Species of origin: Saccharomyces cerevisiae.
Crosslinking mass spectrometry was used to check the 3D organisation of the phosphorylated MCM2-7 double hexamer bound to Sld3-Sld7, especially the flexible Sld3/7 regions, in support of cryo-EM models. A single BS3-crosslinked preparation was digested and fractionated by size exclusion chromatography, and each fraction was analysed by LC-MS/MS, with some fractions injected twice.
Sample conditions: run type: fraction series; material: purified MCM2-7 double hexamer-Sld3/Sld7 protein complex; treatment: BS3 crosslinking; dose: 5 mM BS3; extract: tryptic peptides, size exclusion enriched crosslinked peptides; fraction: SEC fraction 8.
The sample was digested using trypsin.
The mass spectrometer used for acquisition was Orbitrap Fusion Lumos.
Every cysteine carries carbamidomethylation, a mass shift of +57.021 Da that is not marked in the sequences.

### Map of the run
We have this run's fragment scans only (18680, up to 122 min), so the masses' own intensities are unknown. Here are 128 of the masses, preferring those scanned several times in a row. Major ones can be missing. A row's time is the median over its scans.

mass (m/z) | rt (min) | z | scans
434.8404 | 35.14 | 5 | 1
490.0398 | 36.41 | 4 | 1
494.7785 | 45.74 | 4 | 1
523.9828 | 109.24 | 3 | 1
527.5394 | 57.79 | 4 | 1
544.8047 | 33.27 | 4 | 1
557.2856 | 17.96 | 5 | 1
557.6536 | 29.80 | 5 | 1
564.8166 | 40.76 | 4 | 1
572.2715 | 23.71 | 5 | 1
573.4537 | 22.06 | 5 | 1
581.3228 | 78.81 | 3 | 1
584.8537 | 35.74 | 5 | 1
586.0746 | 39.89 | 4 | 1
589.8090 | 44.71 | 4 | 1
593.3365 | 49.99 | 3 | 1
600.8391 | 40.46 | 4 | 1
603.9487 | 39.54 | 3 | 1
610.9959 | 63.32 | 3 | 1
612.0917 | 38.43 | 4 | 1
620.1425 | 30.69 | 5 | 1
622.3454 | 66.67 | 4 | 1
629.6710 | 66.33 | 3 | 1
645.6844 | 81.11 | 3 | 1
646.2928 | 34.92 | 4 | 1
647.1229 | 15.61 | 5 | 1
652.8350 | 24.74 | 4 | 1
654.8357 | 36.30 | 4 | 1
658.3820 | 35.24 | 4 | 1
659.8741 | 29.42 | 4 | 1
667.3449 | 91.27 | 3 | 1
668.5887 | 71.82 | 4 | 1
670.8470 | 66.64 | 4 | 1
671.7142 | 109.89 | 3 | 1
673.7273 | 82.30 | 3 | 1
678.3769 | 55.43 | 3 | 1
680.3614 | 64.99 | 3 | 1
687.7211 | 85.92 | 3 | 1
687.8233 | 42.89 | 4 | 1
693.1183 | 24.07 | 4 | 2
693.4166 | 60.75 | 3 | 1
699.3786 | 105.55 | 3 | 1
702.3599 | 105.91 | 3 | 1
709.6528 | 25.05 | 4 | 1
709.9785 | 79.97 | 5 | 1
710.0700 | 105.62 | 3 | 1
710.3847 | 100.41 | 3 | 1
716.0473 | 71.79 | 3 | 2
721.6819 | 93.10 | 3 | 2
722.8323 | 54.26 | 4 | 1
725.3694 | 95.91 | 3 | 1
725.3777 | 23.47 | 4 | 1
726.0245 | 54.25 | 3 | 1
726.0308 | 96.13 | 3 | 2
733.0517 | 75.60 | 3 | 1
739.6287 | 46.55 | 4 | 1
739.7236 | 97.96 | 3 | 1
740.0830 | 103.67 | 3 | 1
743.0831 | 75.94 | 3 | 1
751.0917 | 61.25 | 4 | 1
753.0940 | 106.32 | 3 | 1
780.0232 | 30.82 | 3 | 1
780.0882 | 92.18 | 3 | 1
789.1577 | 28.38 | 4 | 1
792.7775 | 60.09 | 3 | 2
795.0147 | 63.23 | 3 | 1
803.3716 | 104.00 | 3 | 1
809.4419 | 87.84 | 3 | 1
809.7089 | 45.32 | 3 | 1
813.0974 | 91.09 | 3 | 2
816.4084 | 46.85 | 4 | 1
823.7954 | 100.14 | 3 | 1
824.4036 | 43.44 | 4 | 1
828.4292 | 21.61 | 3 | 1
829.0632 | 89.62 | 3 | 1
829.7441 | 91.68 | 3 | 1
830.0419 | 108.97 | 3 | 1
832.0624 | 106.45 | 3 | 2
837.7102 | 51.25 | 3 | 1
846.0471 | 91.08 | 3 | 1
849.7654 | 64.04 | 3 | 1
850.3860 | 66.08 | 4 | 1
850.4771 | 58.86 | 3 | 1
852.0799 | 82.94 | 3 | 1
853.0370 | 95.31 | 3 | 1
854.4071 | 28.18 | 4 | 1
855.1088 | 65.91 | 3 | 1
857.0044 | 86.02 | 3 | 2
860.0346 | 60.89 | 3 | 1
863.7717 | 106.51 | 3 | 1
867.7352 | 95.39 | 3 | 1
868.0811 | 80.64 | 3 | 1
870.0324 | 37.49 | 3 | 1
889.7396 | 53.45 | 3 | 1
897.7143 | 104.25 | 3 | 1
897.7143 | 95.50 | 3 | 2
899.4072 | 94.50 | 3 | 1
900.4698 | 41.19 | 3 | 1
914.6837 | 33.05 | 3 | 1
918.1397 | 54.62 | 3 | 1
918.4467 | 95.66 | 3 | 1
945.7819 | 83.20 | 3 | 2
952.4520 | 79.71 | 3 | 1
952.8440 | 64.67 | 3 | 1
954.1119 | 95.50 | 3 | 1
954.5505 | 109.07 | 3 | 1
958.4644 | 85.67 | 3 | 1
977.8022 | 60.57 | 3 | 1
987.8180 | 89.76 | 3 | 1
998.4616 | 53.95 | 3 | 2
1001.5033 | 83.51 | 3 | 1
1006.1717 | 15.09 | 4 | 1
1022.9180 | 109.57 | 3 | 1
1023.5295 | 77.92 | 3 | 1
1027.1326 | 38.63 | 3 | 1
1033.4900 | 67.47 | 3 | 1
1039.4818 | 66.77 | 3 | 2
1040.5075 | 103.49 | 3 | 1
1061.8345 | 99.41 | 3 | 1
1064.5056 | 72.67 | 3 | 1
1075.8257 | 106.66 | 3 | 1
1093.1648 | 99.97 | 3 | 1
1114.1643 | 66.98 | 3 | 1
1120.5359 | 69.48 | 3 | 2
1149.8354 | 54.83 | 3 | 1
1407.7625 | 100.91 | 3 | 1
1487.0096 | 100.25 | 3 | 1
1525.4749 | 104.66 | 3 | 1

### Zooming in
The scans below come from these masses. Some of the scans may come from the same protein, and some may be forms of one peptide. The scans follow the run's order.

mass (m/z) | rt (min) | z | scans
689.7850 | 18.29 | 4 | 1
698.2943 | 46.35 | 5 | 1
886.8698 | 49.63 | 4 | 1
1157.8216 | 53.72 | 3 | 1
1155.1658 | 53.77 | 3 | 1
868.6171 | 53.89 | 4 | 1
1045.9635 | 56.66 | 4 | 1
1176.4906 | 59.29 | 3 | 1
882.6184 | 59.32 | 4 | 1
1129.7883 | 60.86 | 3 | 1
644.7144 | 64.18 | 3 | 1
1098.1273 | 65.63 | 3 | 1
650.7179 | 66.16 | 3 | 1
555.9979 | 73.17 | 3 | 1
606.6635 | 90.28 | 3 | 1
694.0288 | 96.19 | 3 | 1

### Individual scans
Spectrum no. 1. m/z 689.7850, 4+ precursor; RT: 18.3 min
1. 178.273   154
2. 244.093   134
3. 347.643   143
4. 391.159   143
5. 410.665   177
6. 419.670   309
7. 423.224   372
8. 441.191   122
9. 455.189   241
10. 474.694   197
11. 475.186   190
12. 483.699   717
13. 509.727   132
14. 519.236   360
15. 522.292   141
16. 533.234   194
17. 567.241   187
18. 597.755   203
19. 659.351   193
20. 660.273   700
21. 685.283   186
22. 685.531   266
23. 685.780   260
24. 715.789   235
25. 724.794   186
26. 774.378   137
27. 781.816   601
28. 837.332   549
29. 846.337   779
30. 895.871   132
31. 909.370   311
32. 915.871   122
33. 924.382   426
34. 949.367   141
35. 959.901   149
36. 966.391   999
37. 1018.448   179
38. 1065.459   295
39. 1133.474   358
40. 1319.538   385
What each peak is: y3 +FEK 423.22, y4 +V 522.29, y5 +H 659.35, y6 +D 774.38, y8 +DE 1018.45, y8(2+) 509.73, y9 +D 1133.47, y9(2+) 567.24, y11 +GE 1319.54, y11(2+) 660.27, y12(2+) +E 724.79, y13(2+) +N 781.82, y14(2+) +E 846.34, y15(2+) +V 895.87, y16(2+) +G 924.38, y17(2+) +A 959.90, b6(2+) 347.64, b7(2+) +S 391.16, b8(2+) +G 419.67, b9 +A 909.37, b9(2+) 455.19, b10 +G 966.39, b10(2+) 483.70, b11 +V 1065.46, b11(2+) 533.23, b12(2+) +E 597.76, y12-H2O(2+) 715.79, y14-H2O(2+) 837.33, y16-NH3(2+) 915.87, b8-H2O(2+) 410.67, b10-NH3 949.37, b10-H2O(2+) 474.69, prec-H2O(4+) 685.28, prec-NH3(4+) 685.53, internal EN 244.09, prec-NH3(4+) isotope 685.78
ID: PEEHSNSGAGVENEGEDDEDHVFEK, very strong
Protein: DNA replication licensing factor MCM3 (MCM3, P24279)

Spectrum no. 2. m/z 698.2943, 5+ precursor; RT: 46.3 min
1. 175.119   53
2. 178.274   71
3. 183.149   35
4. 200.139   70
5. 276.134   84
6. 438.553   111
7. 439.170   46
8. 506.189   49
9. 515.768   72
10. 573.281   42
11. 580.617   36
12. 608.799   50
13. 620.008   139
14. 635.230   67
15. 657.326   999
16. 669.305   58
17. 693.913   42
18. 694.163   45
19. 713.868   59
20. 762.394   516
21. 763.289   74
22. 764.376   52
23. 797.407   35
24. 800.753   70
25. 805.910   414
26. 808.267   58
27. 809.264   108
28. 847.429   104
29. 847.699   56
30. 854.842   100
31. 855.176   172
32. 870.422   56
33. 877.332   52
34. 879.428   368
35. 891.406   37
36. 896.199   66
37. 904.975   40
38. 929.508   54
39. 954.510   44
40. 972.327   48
What each peak is: y1 +R 175.12, y8(2+) 515.77, y9(2+) +D 573.28, y10(2+) +A 608.80, y11(2+) +P 657.33, y11(3+) 438.55, y12(2+) +L 713.87, y13(2+) +P 762.39, y14(2+) +S 805.91, y15(2+) +M[+15.9949] 879.43, b2 +FQ 276.13, b4 +DD 506.19, b5 +E 635.23, b6 +Q 763.29, b7 +N 877.33, y15-CH4SO(2+) 847.43, y15-H2O(2+) 870.42
ID: FQDDEQNAGEDDNDIM[+15.9949]SPLPADEEAELQRR, carrying an aluminium ion in place of three protons (+23.958 Da) at an undetermined site, weak
Protein: DNA replication licensing factor MCM3 (MCM3, P24279), if the peptide is right

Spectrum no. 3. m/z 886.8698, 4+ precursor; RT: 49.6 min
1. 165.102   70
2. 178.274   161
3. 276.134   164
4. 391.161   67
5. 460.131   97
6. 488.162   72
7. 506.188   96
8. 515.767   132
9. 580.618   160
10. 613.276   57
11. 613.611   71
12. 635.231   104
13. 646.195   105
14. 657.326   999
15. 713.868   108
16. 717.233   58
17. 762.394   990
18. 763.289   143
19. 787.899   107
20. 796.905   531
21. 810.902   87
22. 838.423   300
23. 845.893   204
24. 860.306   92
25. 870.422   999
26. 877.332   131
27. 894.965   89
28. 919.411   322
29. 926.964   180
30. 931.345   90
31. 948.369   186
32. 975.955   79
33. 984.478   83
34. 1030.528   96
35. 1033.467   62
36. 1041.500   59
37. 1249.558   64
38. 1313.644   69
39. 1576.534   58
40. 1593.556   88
What each peak is: y8 1030.53, y8(2+) 515.77, y11 +PAD 1313.64, y11(2+) 657.33, y12(2+) +L 713.87, y13(2+) +P 762.39, y14(2+) +S[+79.9663] 845.89, y15(2+) +M[+15.9949] 919.41, y15(3+) 613.28, y16(2+) +I 975.96, y17(2+) +D 1033.47, b2 +FQ 276.13, b3 +D 391.16, b4 +D 506.19, b5 +E 635.23, b6 +Q 763.29, b7 +N 877.33, b8 +A 948.37, b14 1593.56, y14-H3PO4(2+) 796.91, y15-H3PO4(2+) 870.42, y16-H3PO4(2+) 926.96, y17-H3PO4(2+) 984.48, y18-H3PO4(2+) 1041.50, y22-H3PO4(2+) 1249.56, b7-NH3 860.31, b8-NH3 931.35, b14-NH3 1576.53, internal DDND 460.13, internal QDDE 488.16, y15(3+) isotope 613.61
ID: FQDDEQNAGEDDNDIM[+15.9949]S[+79.9663]PLPADEEAELQRR as its M+1 isotope, very strong
Protein: DNA replication licensing factor MCM3 (MCM3, P24279)

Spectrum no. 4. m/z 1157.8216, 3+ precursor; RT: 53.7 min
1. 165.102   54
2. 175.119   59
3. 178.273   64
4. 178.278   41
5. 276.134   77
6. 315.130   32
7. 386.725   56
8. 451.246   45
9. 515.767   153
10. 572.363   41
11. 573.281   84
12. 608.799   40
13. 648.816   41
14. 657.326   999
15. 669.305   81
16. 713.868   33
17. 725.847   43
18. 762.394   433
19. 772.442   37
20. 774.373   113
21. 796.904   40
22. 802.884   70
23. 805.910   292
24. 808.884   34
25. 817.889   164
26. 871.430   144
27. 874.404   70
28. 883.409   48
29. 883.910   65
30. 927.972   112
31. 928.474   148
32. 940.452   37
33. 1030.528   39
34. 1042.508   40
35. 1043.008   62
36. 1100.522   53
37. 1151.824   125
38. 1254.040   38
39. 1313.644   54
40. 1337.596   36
What each peak is: y1 +R 175.12, y4 +LQR 572.36, y6 +AE 772.44, y6(2+) 386.73, y7(2+) +E 451.25, y8 +E 1030.53, y8(2+) 515.77, y9(2+) +D 573.28, y10(2+) +A 608.80, y11 +P 1313.64, y11(2+) 657.33, y12(2+) +L 713.87, y13(2+) +P 762.39, y14(2+) +S 805.91, y15(2+) +M 871.43, y16(2+) +I 927.97, y18(2+) +ND 1042.51, b2 +FQ 276.13, y11-NH3(2+) 648.82, y14-H2O(2+) 796.90, y22-NH3(2+) 1254.04, prec-H2O(3+) 1151.82, y16(2+) isotope 928.47, y18(2+) isotope 1043.01
ID: FQDDEQNAGEDDNDIMSPLPADEEAELQRR with an aluminium ion in place of three protons (+23.958 Da); the site is not settled, strong
Protein: DNA replication licensing factor MCM3 (MCM3, P24279)

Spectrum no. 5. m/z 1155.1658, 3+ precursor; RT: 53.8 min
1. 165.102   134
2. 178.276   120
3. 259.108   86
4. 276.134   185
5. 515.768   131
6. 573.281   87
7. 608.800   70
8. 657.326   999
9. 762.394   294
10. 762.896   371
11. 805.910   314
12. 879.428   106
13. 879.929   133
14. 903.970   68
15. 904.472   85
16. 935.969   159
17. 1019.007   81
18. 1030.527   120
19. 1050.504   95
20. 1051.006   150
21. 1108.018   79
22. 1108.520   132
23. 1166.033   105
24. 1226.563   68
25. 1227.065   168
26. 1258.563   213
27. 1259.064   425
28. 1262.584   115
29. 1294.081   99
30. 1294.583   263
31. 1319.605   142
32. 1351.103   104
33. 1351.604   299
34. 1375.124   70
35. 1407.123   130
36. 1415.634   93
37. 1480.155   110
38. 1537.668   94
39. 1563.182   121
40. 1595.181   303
Compared with scan 4, the neutral mass is about 7.97 Da lighter. Shared peaks include scan 4's b2, y8, y8(2+), y9(2+), y10(2+), y11(2+), y13(2+) and y14(2+).
What each peak is: y8 1030.53, y8(2+) 515.77, y9(2+) +D 573.28, y10(2+) +A 608.80, y11(2+) +P 657.33, y13(2+) +PL 762.39, y14(2+) +S 805.91, y15(2+) +M[+15.9949] 879.43, y16(2+) +I 935.97, y18(2+) +ND 1050.50, y19(2+) +D 1108.02, y22(2+) +GED 1258.56, y23(2+) +A 1294.08, y24(2+) +N 1351.10, b2 +FQ 276.13, y16-CH4SO(2+) 903.97, y22-CH4SO(2+) 1226.56, b2-NH3 259.11, y13(2+) isotope 762.90, y15(2+) isotope 879.93, y16-CH4SO(2+) isotope 904.47, y18(2+) isotope 1051.01, y19(2+) isotope 1108.52, y22-CH4SO(2+) isotope 1227.07, y22(2+) isotope 1259.06, y23(2+) isotope 1294.58, y24(2+) isotope 1351.60
ID: FQDDEQNAGEDDNDIM[+15.9949]SPLPADEEAELQRR, strong
Protein: DNA replication licensing factor MCM3 (MCM3, P24279)

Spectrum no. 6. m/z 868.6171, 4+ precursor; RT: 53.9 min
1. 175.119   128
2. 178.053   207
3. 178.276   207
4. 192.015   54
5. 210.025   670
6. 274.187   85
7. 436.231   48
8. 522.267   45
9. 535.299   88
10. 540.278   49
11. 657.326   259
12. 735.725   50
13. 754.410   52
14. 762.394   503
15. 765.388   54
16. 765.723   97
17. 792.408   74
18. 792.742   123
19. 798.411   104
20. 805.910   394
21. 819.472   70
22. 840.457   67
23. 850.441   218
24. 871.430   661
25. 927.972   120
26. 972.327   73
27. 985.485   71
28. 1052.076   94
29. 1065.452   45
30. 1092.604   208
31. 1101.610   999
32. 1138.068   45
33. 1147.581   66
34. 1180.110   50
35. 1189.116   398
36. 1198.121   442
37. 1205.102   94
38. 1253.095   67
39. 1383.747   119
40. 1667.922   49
What each peak is: y1 +R 175.12, y11(2+) 657.33, y13(2+) +PL 762.39, y14(2+) +S 805.91, y15(2+) +M 871.43, y16(2+) +I 927.97, y17(2+) +D 985.49, b8 972.33
ID: FQDDEQNAGEDDNDIMSPLPADEEAELQRR with an aluminium ion in place of three protons (+23.958 Da); the site is not settled, weak
Protein: DNA replication licensing factor MCM3 (MCM3, P24279), if the peptide is right

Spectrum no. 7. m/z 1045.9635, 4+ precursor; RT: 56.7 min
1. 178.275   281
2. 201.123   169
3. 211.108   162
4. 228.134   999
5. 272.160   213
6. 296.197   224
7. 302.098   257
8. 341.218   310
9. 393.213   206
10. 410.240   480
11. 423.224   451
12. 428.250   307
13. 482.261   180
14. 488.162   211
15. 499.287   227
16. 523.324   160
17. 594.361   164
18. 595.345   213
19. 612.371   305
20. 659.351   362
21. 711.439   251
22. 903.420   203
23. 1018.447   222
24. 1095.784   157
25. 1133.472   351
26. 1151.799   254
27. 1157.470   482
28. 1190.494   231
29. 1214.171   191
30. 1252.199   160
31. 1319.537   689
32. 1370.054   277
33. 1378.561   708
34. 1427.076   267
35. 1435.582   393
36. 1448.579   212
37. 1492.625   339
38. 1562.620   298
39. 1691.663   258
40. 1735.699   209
Compared with scan 1, the neutral mass is about 1424.71 Da heavier. The peaks in common include scan 1's y3, y5, y8, y9 and y11.
What each peak is: y3 +FEK 423.22, y5 +HV 659.35, y7 +ED 903.42, y8 +D 1018.45, y9 +D 1133.47, y11 +GE 1319.54, y12 +E 1448.58, y13 +N 1562.62, y14 +E 1691.66, y25(2+) 1378.56, y26(2+) +N 1435.58, y32(2+) 1735.70, y32(3+) 1157.47, y33(3+) +V 1190.49, y34(3+) +A 1214.17, b2 +LN 228.13, b3 +L 341.22, b4 +S 428.25, b6 +LA 612.37, b7 +V 711.44, y25-NH3(2+) 1370.05, y26-NH3(2+) 1427.08, b2-NH3 211.11, b4-H2O 410.24, b5-H2O 523.32, b6-H2O 594.36, b6-NH3 595.35, internal LS 201.12, internal SLA 272.16, internal GED 302.10
ID: LNLSLAVGEDADINPEEHSNSGAGVENEGEDDEDHVFEK, strong
Protein: DNA replication licensing factor MCM3 (MCM3, P24279)

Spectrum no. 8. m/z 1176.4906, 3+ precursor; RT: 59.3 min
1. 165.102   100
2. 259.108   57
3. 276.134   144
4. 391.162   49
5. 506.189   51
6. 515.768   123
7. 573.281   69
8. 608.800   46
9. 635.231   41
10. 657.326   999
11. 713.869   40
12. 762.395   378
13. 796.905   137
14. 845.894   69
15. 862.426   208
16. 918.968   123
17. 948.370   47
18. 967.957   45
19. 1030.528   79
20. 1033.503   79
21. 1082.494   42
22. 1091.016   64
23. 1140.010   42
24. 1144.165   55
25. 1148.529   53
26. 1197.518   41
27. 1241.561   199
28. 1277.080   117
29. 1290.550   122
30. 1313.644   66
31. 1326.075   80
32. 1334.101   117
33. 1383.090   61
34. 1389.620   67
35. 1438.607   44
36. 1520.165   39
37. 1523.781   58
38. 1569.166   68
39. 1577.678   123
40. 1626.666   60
Relative to scan 4, this peptide measures about 56.01 Da heavier. Recurring here: scan 4's y8, y8(2+), y9(2+), y10(2+), y11, y11(2+), y12(2+) and y13(2+).
What each peak is: y8 1030.53, y8(2+) 515.77, y9(2+) +D 573.28, y10(2+) +A 608.80, y11 +P 1313.64, y11(2+) 657.33, y12(2+) +L 713.87, y13 +P 1523.78, y13(2+) 762.40, y14(2+) +S[+79.9663] 845.89, y16(2+) +IM 967.96, y18(2+) +ND 1082.49, y19(2+) +D 1140.01, y20(2+) +D 1197.52, y22(2+) +GE 1290.55, y23(2+) +A 1326.08, y24(2+) +N 1383.09, y27(2+) +DEQ 1569.17, y28(2+) +D 1626.67, b2 +FQ 276.13, b3 +D 391.16, b4 +D 506.19, b5 +E 635.23, b8 +QNA 948.37, y14-H3PO4(2+) 796.91, y15-H3PO4(2+) 862.43, y16-H3PO4(2+) 918.97, y18-H3PO4(2+) 1033.50, y19-H3PO4(2+) 1091.02, y20-H3PO4(2+) 1148.53, y22-H3PO4(2+) 1241.56, y23-H3PO4(2+) 1277.08, y24-H3PO4(2+) 1334.10, y25-NH3(2+) 1438.61, y27-H3PO4(2+) 1520.17, y28-H3PO4(2+) 1577.68, b2-NH3 259.11
ID: FQDDEQNAGEDDNDIMS[+79.9663]PLPADEEAELQRR, very strong
Protein: DNA replication licensing factor MCM3 (MCM3, P24279)

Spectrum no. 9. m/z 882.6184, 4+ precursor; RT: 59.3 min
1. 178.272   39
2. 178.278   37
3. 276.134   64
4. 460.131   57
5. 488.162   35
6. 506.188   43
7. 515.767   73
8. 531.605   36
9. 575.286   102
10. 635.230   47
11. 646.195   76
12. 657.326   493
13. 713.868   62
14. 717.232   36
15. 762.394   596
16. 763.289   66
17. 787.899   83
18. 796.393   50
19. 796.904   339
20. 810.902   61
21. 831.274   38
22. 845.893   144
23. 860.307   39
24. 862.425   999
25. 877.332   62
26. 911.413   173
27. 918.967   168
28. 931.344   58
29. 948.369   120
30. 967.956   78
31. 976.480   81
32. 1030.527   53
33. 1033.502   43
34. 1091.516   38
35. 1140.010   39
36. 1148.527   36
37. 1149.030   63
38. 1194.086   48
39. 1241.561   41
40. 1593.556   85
Same neutral mass as scan 8, at another charge and at about the same time. The peaks in common include scan 8's y8, y8(2+), y11(2+), y12(2+), y13(2+), y14(2+), y16(2+) and y19(2+).
What each peak is: y8 1030.53, y8(2+) 515.77, y11(2+) +PAD 657.33, y12(2+) +L 713.87, y13(2+) +P 762.39, y14(2+) +S[+79.9663] 845.89, y15(2+) +M 911.41, y16(2+) +I 967.96, y19(2+) +DND 1140.01, b2 +FQ 276.13, b4 +DD 506.19, b5 +E 635.23, b6 +Q 763.29, b7 +N 877.33, b8 +A 948.37, b14 1593.56, y14-H3PO4(2+) 796.90, y15-H3PO4(2+) 862.43, y16-H3PO4(2+) 918.97, y17-H3PO4(2+) 976.48, y18-H3PO4(2+) 1033.50, y20-H3PO4(2+) 1148.53, y22-H3PO4(2+) 1241.56, b7-NH3 860.31, b8-NH3 931.34, internal DDND 460.13, internal QDDE 488.16, y20-H3PO4(2+) isotope 1149.03
ID: FQDDEQNAGEDDNDIMS[+79.9663]PLPADEEAELQRR, very strong
Protein: DNA replication licensing factor MCM3 (MCM3, P24279)

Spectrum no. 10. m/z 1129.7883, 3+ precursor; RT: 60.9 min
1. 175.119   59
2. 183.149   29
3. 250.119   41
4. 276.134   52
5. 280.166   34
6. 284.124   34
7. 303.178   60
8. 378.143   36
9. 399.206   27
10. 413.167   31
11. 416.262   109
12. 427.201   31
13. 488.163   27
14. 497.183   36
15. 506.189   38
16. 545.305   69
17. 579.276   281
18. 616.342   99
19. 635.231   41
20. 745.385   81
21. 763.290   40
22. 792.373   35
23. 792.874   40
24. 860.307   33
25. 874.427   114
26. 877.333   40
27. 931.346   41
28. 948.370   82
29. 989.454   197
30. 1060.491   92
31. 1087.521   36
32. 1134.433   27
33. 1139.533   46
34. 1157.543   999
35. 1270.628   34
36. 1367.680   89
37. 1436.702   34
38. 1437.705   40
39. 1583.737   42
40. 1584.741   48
Relative to scan 9, the neutral mass is about 140.10 Da lighter. Recurring here: that scan's b2, b4, b5, b6, b7 and b8.
What each peak is: y1 +R 175.12, y2 +Q 303.18, y3 +L 416.26, y4 +E 545.31, y5 +A 616.34, y6 +E 745.39, y7 +E 874.43, y8 +D 989.45, y9 +A 1060.49, y10 +P 1157.54, y10(2+) 579.28, y11 +L 1270.63, y12 +P 1367.68, b2 +FQ 276.13, b4 +DD 506.19, b5 +E 635.23, b6 +Q 763.29, b7 +N 877.33, b8 +A 948.37, b10 +GE 1134.43, y10-H2O 1139.53, y13-H3PO4 1436.70, y14-H3PO4 1583.74, y14-H3PO4(2+) 792.37, b7-NH3 860.31, b8-NH3 931.35, internal PAD 284.12, internal S[+79.9663]PL 378.14, internal PADE 413.17, internal QDDE 488.16, y14-H3PO4(2+) isotope 792.87, y13-H3PO4 isotope 1437.71, y14-H3PO4 isotope 1584.74
ID: FQDDEQNAGEDDNDIM[+15.9949]S[+79.9663]PLPADEEAELQR, very strong
Protein: DNA replication licensing factor MCM3 (MCM3, P24279)

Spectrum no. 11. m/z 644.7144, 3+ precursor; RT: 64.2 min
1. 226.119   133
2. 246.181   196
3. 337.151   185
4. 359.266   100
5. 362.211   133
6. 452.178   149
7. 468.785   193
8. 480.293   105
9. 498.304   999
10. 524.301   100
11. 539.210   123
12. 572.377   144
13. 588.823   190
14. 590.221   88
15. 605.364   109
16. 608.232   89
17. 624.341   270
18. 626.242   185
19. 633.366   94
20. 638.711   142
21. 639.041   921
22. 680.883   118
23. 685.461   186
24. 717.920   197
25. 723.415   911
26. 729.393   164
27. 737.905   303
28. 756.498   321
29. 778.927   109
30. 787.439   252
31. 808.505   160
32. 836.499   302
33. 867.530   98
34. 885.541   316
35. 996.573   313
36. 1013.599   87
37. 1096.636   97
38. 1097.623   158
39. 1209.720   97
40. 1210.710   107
What each peak is: y2 +VK 246.18, y3 +I 359.27, y5 +NV 572.38, y6 +I 685.46, y7 +A 756.50, y8 +E 885.54, y9 +Q 1013.60, y10 +T[-18.0106] 1096.64, y11 +L 1209.72, y11(2+) 605.36, y13(2+) +PQ 717.92, b4 498.30, b6 +PQ 723.42, b6(2+) 362.21, b7 +L 836.50, b9(2+) +T[-18.0106]Q 524.30, b10(2+) +E 588.82, b11(2+) +A 624.34, b12(2+) +I 680.88, b13(2+) +N 737.91, b14(2+) +V 787.44, y8-H2O 867.53, y9-NH3 996.57, b4-H2O 480.29, b13-NH3(2+) 729.39, b14-NH3(2+) 778.93, a7 808.51, prec-H2O(3+) 638.71, prec-NH3(3+) 639.04, internal PQ 226.12
ID: ERVIPQLT[-18.0106]QEAINVIVK, strong
Protein: DNA replication licensing factor MCM3 (MCM3, P24279)

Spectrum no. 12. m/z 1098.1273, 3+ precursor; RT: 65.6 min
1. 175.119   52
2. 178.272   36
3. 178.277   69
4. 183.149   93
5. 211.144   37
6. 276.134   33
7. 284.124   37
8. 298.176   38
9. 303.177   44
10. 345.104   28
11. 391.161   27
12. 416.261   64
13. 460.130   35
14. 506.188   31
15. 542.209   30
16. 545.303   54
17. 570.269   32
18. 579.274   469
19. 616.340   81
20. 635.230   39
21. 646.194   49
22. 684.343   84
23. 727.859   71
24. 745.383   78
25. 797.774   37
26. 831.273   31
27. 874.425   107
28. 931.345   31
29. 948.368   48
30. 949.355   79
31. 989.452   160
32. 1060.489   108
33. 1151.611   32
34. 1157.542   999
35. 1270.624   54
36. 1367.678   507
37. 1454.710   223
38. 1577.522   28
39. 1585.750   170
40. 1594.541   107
What each peak is: y1 +R 175.12, y2 +Q 303.18, y3 +L 416.26, y4 +E 545.30, y5 +A 616.34, y6 +E 745.38, y7 +E 874.43, y8 +D 989.45, y9 +A 1060.49, y10 +P 1157.54, y10(2+) 579.27, y11 +L 1270.62, y12 +P 1367.68, y12(2+) 684.34, y13 +S 1454.71, y13(2+) 727.86, y14 +M 1585.75, b2 +FQ 276.13, b3 +D 391.16, b4 +D 506.19, b5 +E 635.23, b8 +QN[+0.9840]A 949.36, b14 1594.54, y10-H2O(2+) 570.27, b8-H2O 931.35, b14-NH3 1577.52, internal PL-CO 183.15, internal PL 211.14, internal PAD 284.12, internal SPL 298.18, internal DDN 345.10, internal DDND 460.13, internal PADEE 542.21
ID: FQDDEQN[+0.9840]AGEDDNDIMSPLPADEEAELQR, weak; else FQDDEQNAGEDDN[+0.9840]DIMSPLPADEEAELQR, very weak; else FQDDEQ[+0.9840]NAGEDDNDIMSPLPADEEAELQR, very weak
The peaks do not settle the modification site.
Protein: DNA replication licensing factor MCM3 (MCM3, P24279)

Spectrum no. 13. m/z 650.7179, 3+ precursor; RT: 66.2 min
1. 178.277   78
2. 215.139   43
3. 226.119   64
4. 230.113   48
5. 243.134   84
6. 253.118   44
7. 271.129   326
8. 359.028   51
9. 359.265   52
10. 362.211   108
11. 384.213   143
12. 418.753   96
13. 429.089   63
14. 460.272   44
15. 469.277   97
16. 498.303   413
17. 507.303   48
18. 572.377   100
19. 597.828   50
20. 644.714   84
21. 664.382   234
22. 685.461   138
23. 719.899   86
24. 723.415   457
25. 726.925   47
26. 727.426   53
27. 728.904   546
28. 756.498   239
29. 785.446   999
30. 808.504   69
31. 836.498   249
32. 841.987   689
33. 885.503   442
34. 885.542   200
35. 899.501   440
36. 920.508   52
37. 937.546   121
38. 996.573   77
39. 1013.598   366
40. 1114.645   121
Relative to scan 11, this peptide measures about 18.01 Da heavier. Shared peaks include that scan's b6(2+), b7, y3, y5, y6, y7, y8 and y9. Moved by the same mass, divided by the ion's charge: that scan's b10(2+) to 597.83, y10 to 1114.65, y13(2+) to 726.93.
What each peak is: y3 +IVK 359.27, y5 +NV 572.38, y6 +I 685.46, y7 +A 756.50, y8 +E 885.54, y9 +Q 1013.60, y9(2+) 507.30, y10 +T 1114.65, y13(2+) +PQL 726.93, b4 498.30, b6 +PQ 723.42, b6(2+) 362.21, b7 +L 836.50, b7(2+) 418.75, b8 +T 937.55, b8(2+) 469.28, b10(2+) +QE 597.83, y9-NH3 996.57, b8-H2O(2+) 460.27, a7 808.50, prec-H2O(3+) 644.71, internal LT 215.14, internal PQ 226.12, internal TQ 230.11, y13(2+) isotope 727.43
ID: ERVIPQLTQEAINVIVK, very strong
Protein: DNA replication licensing factor MCM3 (MCM3, P24279)

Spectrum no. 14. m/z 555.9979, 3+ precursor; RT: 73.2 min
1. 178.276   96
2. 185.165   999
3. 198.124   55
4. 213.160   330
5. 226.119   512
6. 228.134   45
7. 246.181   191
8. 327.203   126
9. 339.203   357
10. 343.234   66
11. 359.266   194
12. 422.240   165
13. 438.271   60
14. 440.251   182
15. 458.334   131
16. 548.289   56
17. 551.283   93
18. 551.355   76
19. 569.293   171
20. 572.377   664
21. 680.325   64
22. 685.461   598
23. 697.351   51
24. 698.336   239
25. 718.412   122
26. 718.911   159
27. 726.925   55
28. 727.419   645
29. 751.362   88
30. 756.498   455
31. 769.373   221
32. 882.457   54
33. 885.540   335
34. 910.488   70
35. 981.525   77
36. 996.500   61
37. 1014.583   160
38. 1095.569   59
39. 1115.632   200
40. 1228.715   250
Relative to scan 13, this peptide measures about 284.16 Da lighter. Shared peaks include that scan's y3, y5, y6, y7 and y8.
What each peak is: y2 +VK 246.18, y3 +I 359.27, y4 +V 458.33, y5 +N 572.38, y6 +I 685.46, y6(2+) 343.23, y7 +A 756.50, y8 +E 885.54, y9 +Q[+0.9840] 1014.58, y10 +T 1115.63, y11 +L 1228.72, y13(2+) +PQ 727.42, b2 +VI 213.16, b4 +PQ 438.27, b5 +L 551.36, b8 +TQ[+0.9840]E 910.49, b9 +A 981.53, y13-H2O(2+) 718.41, y13-NH3(2+) 718.91, a2 185.17, internal PQ-CO 198.12, internal PQ 226.12, internal IN 228.13, internal INV 327.20, internal IPQ 339.20, internal PQLT 440.25, internal PQLTQ[+0.9840] 569.29, internal PQLTQ[+0.9840]E 698.34
ID: VIPQLTQ[+0.9840]EAINVIVK, very strong
Protein: DNA replication licensing factor MCM3 (MCM3, P24279)

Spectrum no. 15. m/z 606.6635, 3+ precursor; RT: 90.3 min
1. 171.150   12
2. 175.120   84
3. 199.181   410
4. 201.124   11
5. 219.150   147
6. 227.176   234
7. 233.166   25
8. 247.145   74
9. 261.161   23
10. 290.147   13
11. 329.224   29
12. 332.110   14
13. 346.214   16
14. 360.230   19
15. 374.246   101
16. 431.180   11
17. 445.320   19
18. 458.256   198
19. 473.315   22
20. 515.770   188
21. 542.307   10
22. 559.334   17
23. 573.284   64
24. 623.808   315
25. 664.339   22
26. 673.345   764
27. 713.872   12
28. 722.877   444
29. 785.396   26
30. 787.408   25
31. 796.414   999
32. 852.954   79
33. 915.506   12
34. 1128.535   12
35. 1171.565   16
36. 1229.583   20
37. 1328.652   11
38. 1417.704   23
What each peak is: y1 +R 175.12, y2 +D 290.15, y4 +IR 559.33, y7 +INE 915.51, y7(2+) 458.26, y8(2+) +D 515.77, y9(2+) +D 573.28, y10(2+) +T 623.81, y11(2+) +V 673.35, y12(2+) +V 722.88, y13(2+) +F 796.41, y14(2+) +L 852.95, b2 +LL 227.18, b3 +F 374.25, b4 +V 473.32, y4-NH3 542.31, y6-NH3 785.40, y9-NH3 1128.54, y10-NH3 1229.58, y11-NH3 1328.65, y11-H2O(2+) 664.34, y12-H2O(2+) 713.87, y13-H2O(2+) 787.41, a2 199.18, a4 445.32, internal VT 201.12, internal FV-CO 219.15, internal LF-CO 233.17, internal FV 247.15, internal LF 261.16, internal TDD 332.11, internal FVV 346.21, internal LFV 360.23, internal VTDD 431.18
ID: LLFVVTDDINEIRDR, very strong
Protein: DNA replication licensing factor MCM3 (MCM3, P24279)

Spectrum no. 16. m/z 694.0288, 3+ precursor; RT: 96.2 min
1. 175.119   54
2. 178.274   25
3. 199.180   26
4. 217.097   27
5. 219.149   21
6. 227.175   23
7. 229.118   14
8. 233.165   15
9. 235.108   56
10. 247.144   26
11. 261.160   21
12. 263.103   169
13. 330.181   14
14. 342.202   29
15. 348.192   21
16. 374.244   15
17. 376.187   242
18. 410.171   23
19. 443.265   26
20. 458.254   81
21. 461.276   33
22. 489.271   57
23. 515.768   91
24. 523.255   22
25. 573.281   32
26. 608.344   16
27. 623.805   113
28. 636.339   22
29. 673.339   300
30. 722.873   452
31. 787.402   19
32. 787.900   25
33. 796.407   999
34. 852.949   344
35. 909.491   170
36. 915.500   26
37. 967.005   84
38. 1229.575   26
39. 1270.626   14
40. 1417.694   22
Relative to scan 15, the neutral mass is about 262.10 Da heavier. Recurring here: scan 15's y7(2+), y8(2+), y9(2+), y10(2+), y11(2+), y12(2+), y13(2+) and y14(2+). Moved by the same mass: that scan's b2 to 489.27 (b4 here), b3 to 636.34 (b5 here).
What each peak is: y1 +R 175.12, y7 915.50, y7(2+) 458.25, y8(2+) +D 515.77, y9(2+) +D 573.28, y10(2+) +T 623.81, y11(2+) +V 673.34, y12(2+) +V 722.87, y13(2+) +F 796.41, y14(2+) +L 852.95, y15(2+) +L 909.49, y16(2+) +D 967.01, b2 +FD 263.10, b3 +L 376.19, b4 +L 489.27, b5 +F 636.34, y10-NH3 1229.58, y13-H2O(2+) 787.40, y13-NH3(2+) 787.90, a2 235.11, a3 348.19, a4 461.28, a5 608.34, internal LL-CO 199.18, internal FV-CO 219.15, internal LL 227.18, internal DL 229.12, internal LF-CO 233.17, internal FV 247.14, internal LF 261.16, internal DLL 342.20, internal LLF 374.24
ID: FDLLFVVTDDINEIRDR, very strong
Protein: DNA replication licensing factor MCM3 (MCM3, P24279)

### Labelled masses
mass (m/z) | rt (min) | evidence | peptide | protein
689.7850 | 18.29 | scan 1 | PEEHSNSGAGVENEGEDDEDHVFEK | MCM3
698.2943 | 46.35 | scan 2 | FQDDEQNAGEDDNDIM[+15.9949]SPLPADEEAELQRR plus an aluminium ion in place of three protons (+23.958 Da), site not determined (only a guess) | MCM3, if the peptide is right
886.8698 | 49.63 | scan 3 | FQDDEQNAGEDDNDIM[+15.9949]S[+79.9663]PLPADEEAELQRR as its M+1 isotope | MCM3
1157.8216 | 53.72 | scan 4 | FQDDEQNAGEDDNDIMSPLPADEEAELQRR and an aluminium ion in place of three protons (+23.958 Da), position not fixed by the fragments | MCM3
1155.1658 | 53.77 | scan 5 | FQDDEQNAGEDDNDIM[+15.9949]SPLPADEEAELQRR | MCM3
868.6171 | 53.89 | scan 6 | FQDDEQNAGEDDNDIMSPLPADEEAELQRR plus an aluminium ion in place of three protons (+23.958 Da), site not determined (only a guess) | MCM3, if the peptide is right
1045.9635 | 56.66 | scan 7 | LNLSLAVGEDADINPEEHSNSGAGVENEGEDDEDHVFEK | MCM3
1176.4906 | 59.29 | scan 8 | FQDDEQNAGEDDNDIMS[+79.9663]PLPADEEAELQRR | MCM3
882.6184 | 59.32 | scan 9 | FQDDEQNAGEDDNDIMS[+79.9663]PLPADEEAELQRR | MCM3
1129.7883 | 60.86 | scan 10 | FQDDEQNAGEDDNDIM[+15.9949]S[+79.9663]PLPADEEAELQR | MCM3
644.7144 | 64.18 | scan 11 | ERVIPQLT[-18.0106]QEAINVIVK | MCM3
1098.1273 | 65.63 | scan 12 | FQDDEQN[+0.9840]AGEDDNDIMSPLPADEEAELQR (site uncertain) | MCM3
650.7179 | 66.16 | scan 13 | ERVIPQLTQEAINVIVK | MCM3
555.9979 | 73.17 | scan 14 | VIPQLTQ[+0.9840]EAINVIVK | MCM3
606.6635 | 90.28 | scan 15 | LLFVVTDDINEIRDR | MCM3
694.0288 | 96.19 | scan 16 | FDLLFVVTDDINEIRDR | MCM3

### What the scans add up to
- Scans 1, 3, 4, 5, 7, 8, 9, 10, 11, 12, 13, 14, 15 and 16: 8 peptides of DNA replication licensing factor MCM3 (MCM3, P24279). These scans cover residues 543-559, 586-624, 665-681 and 808-837 of its 971 residues. Scans 2 and 6 may belong here too.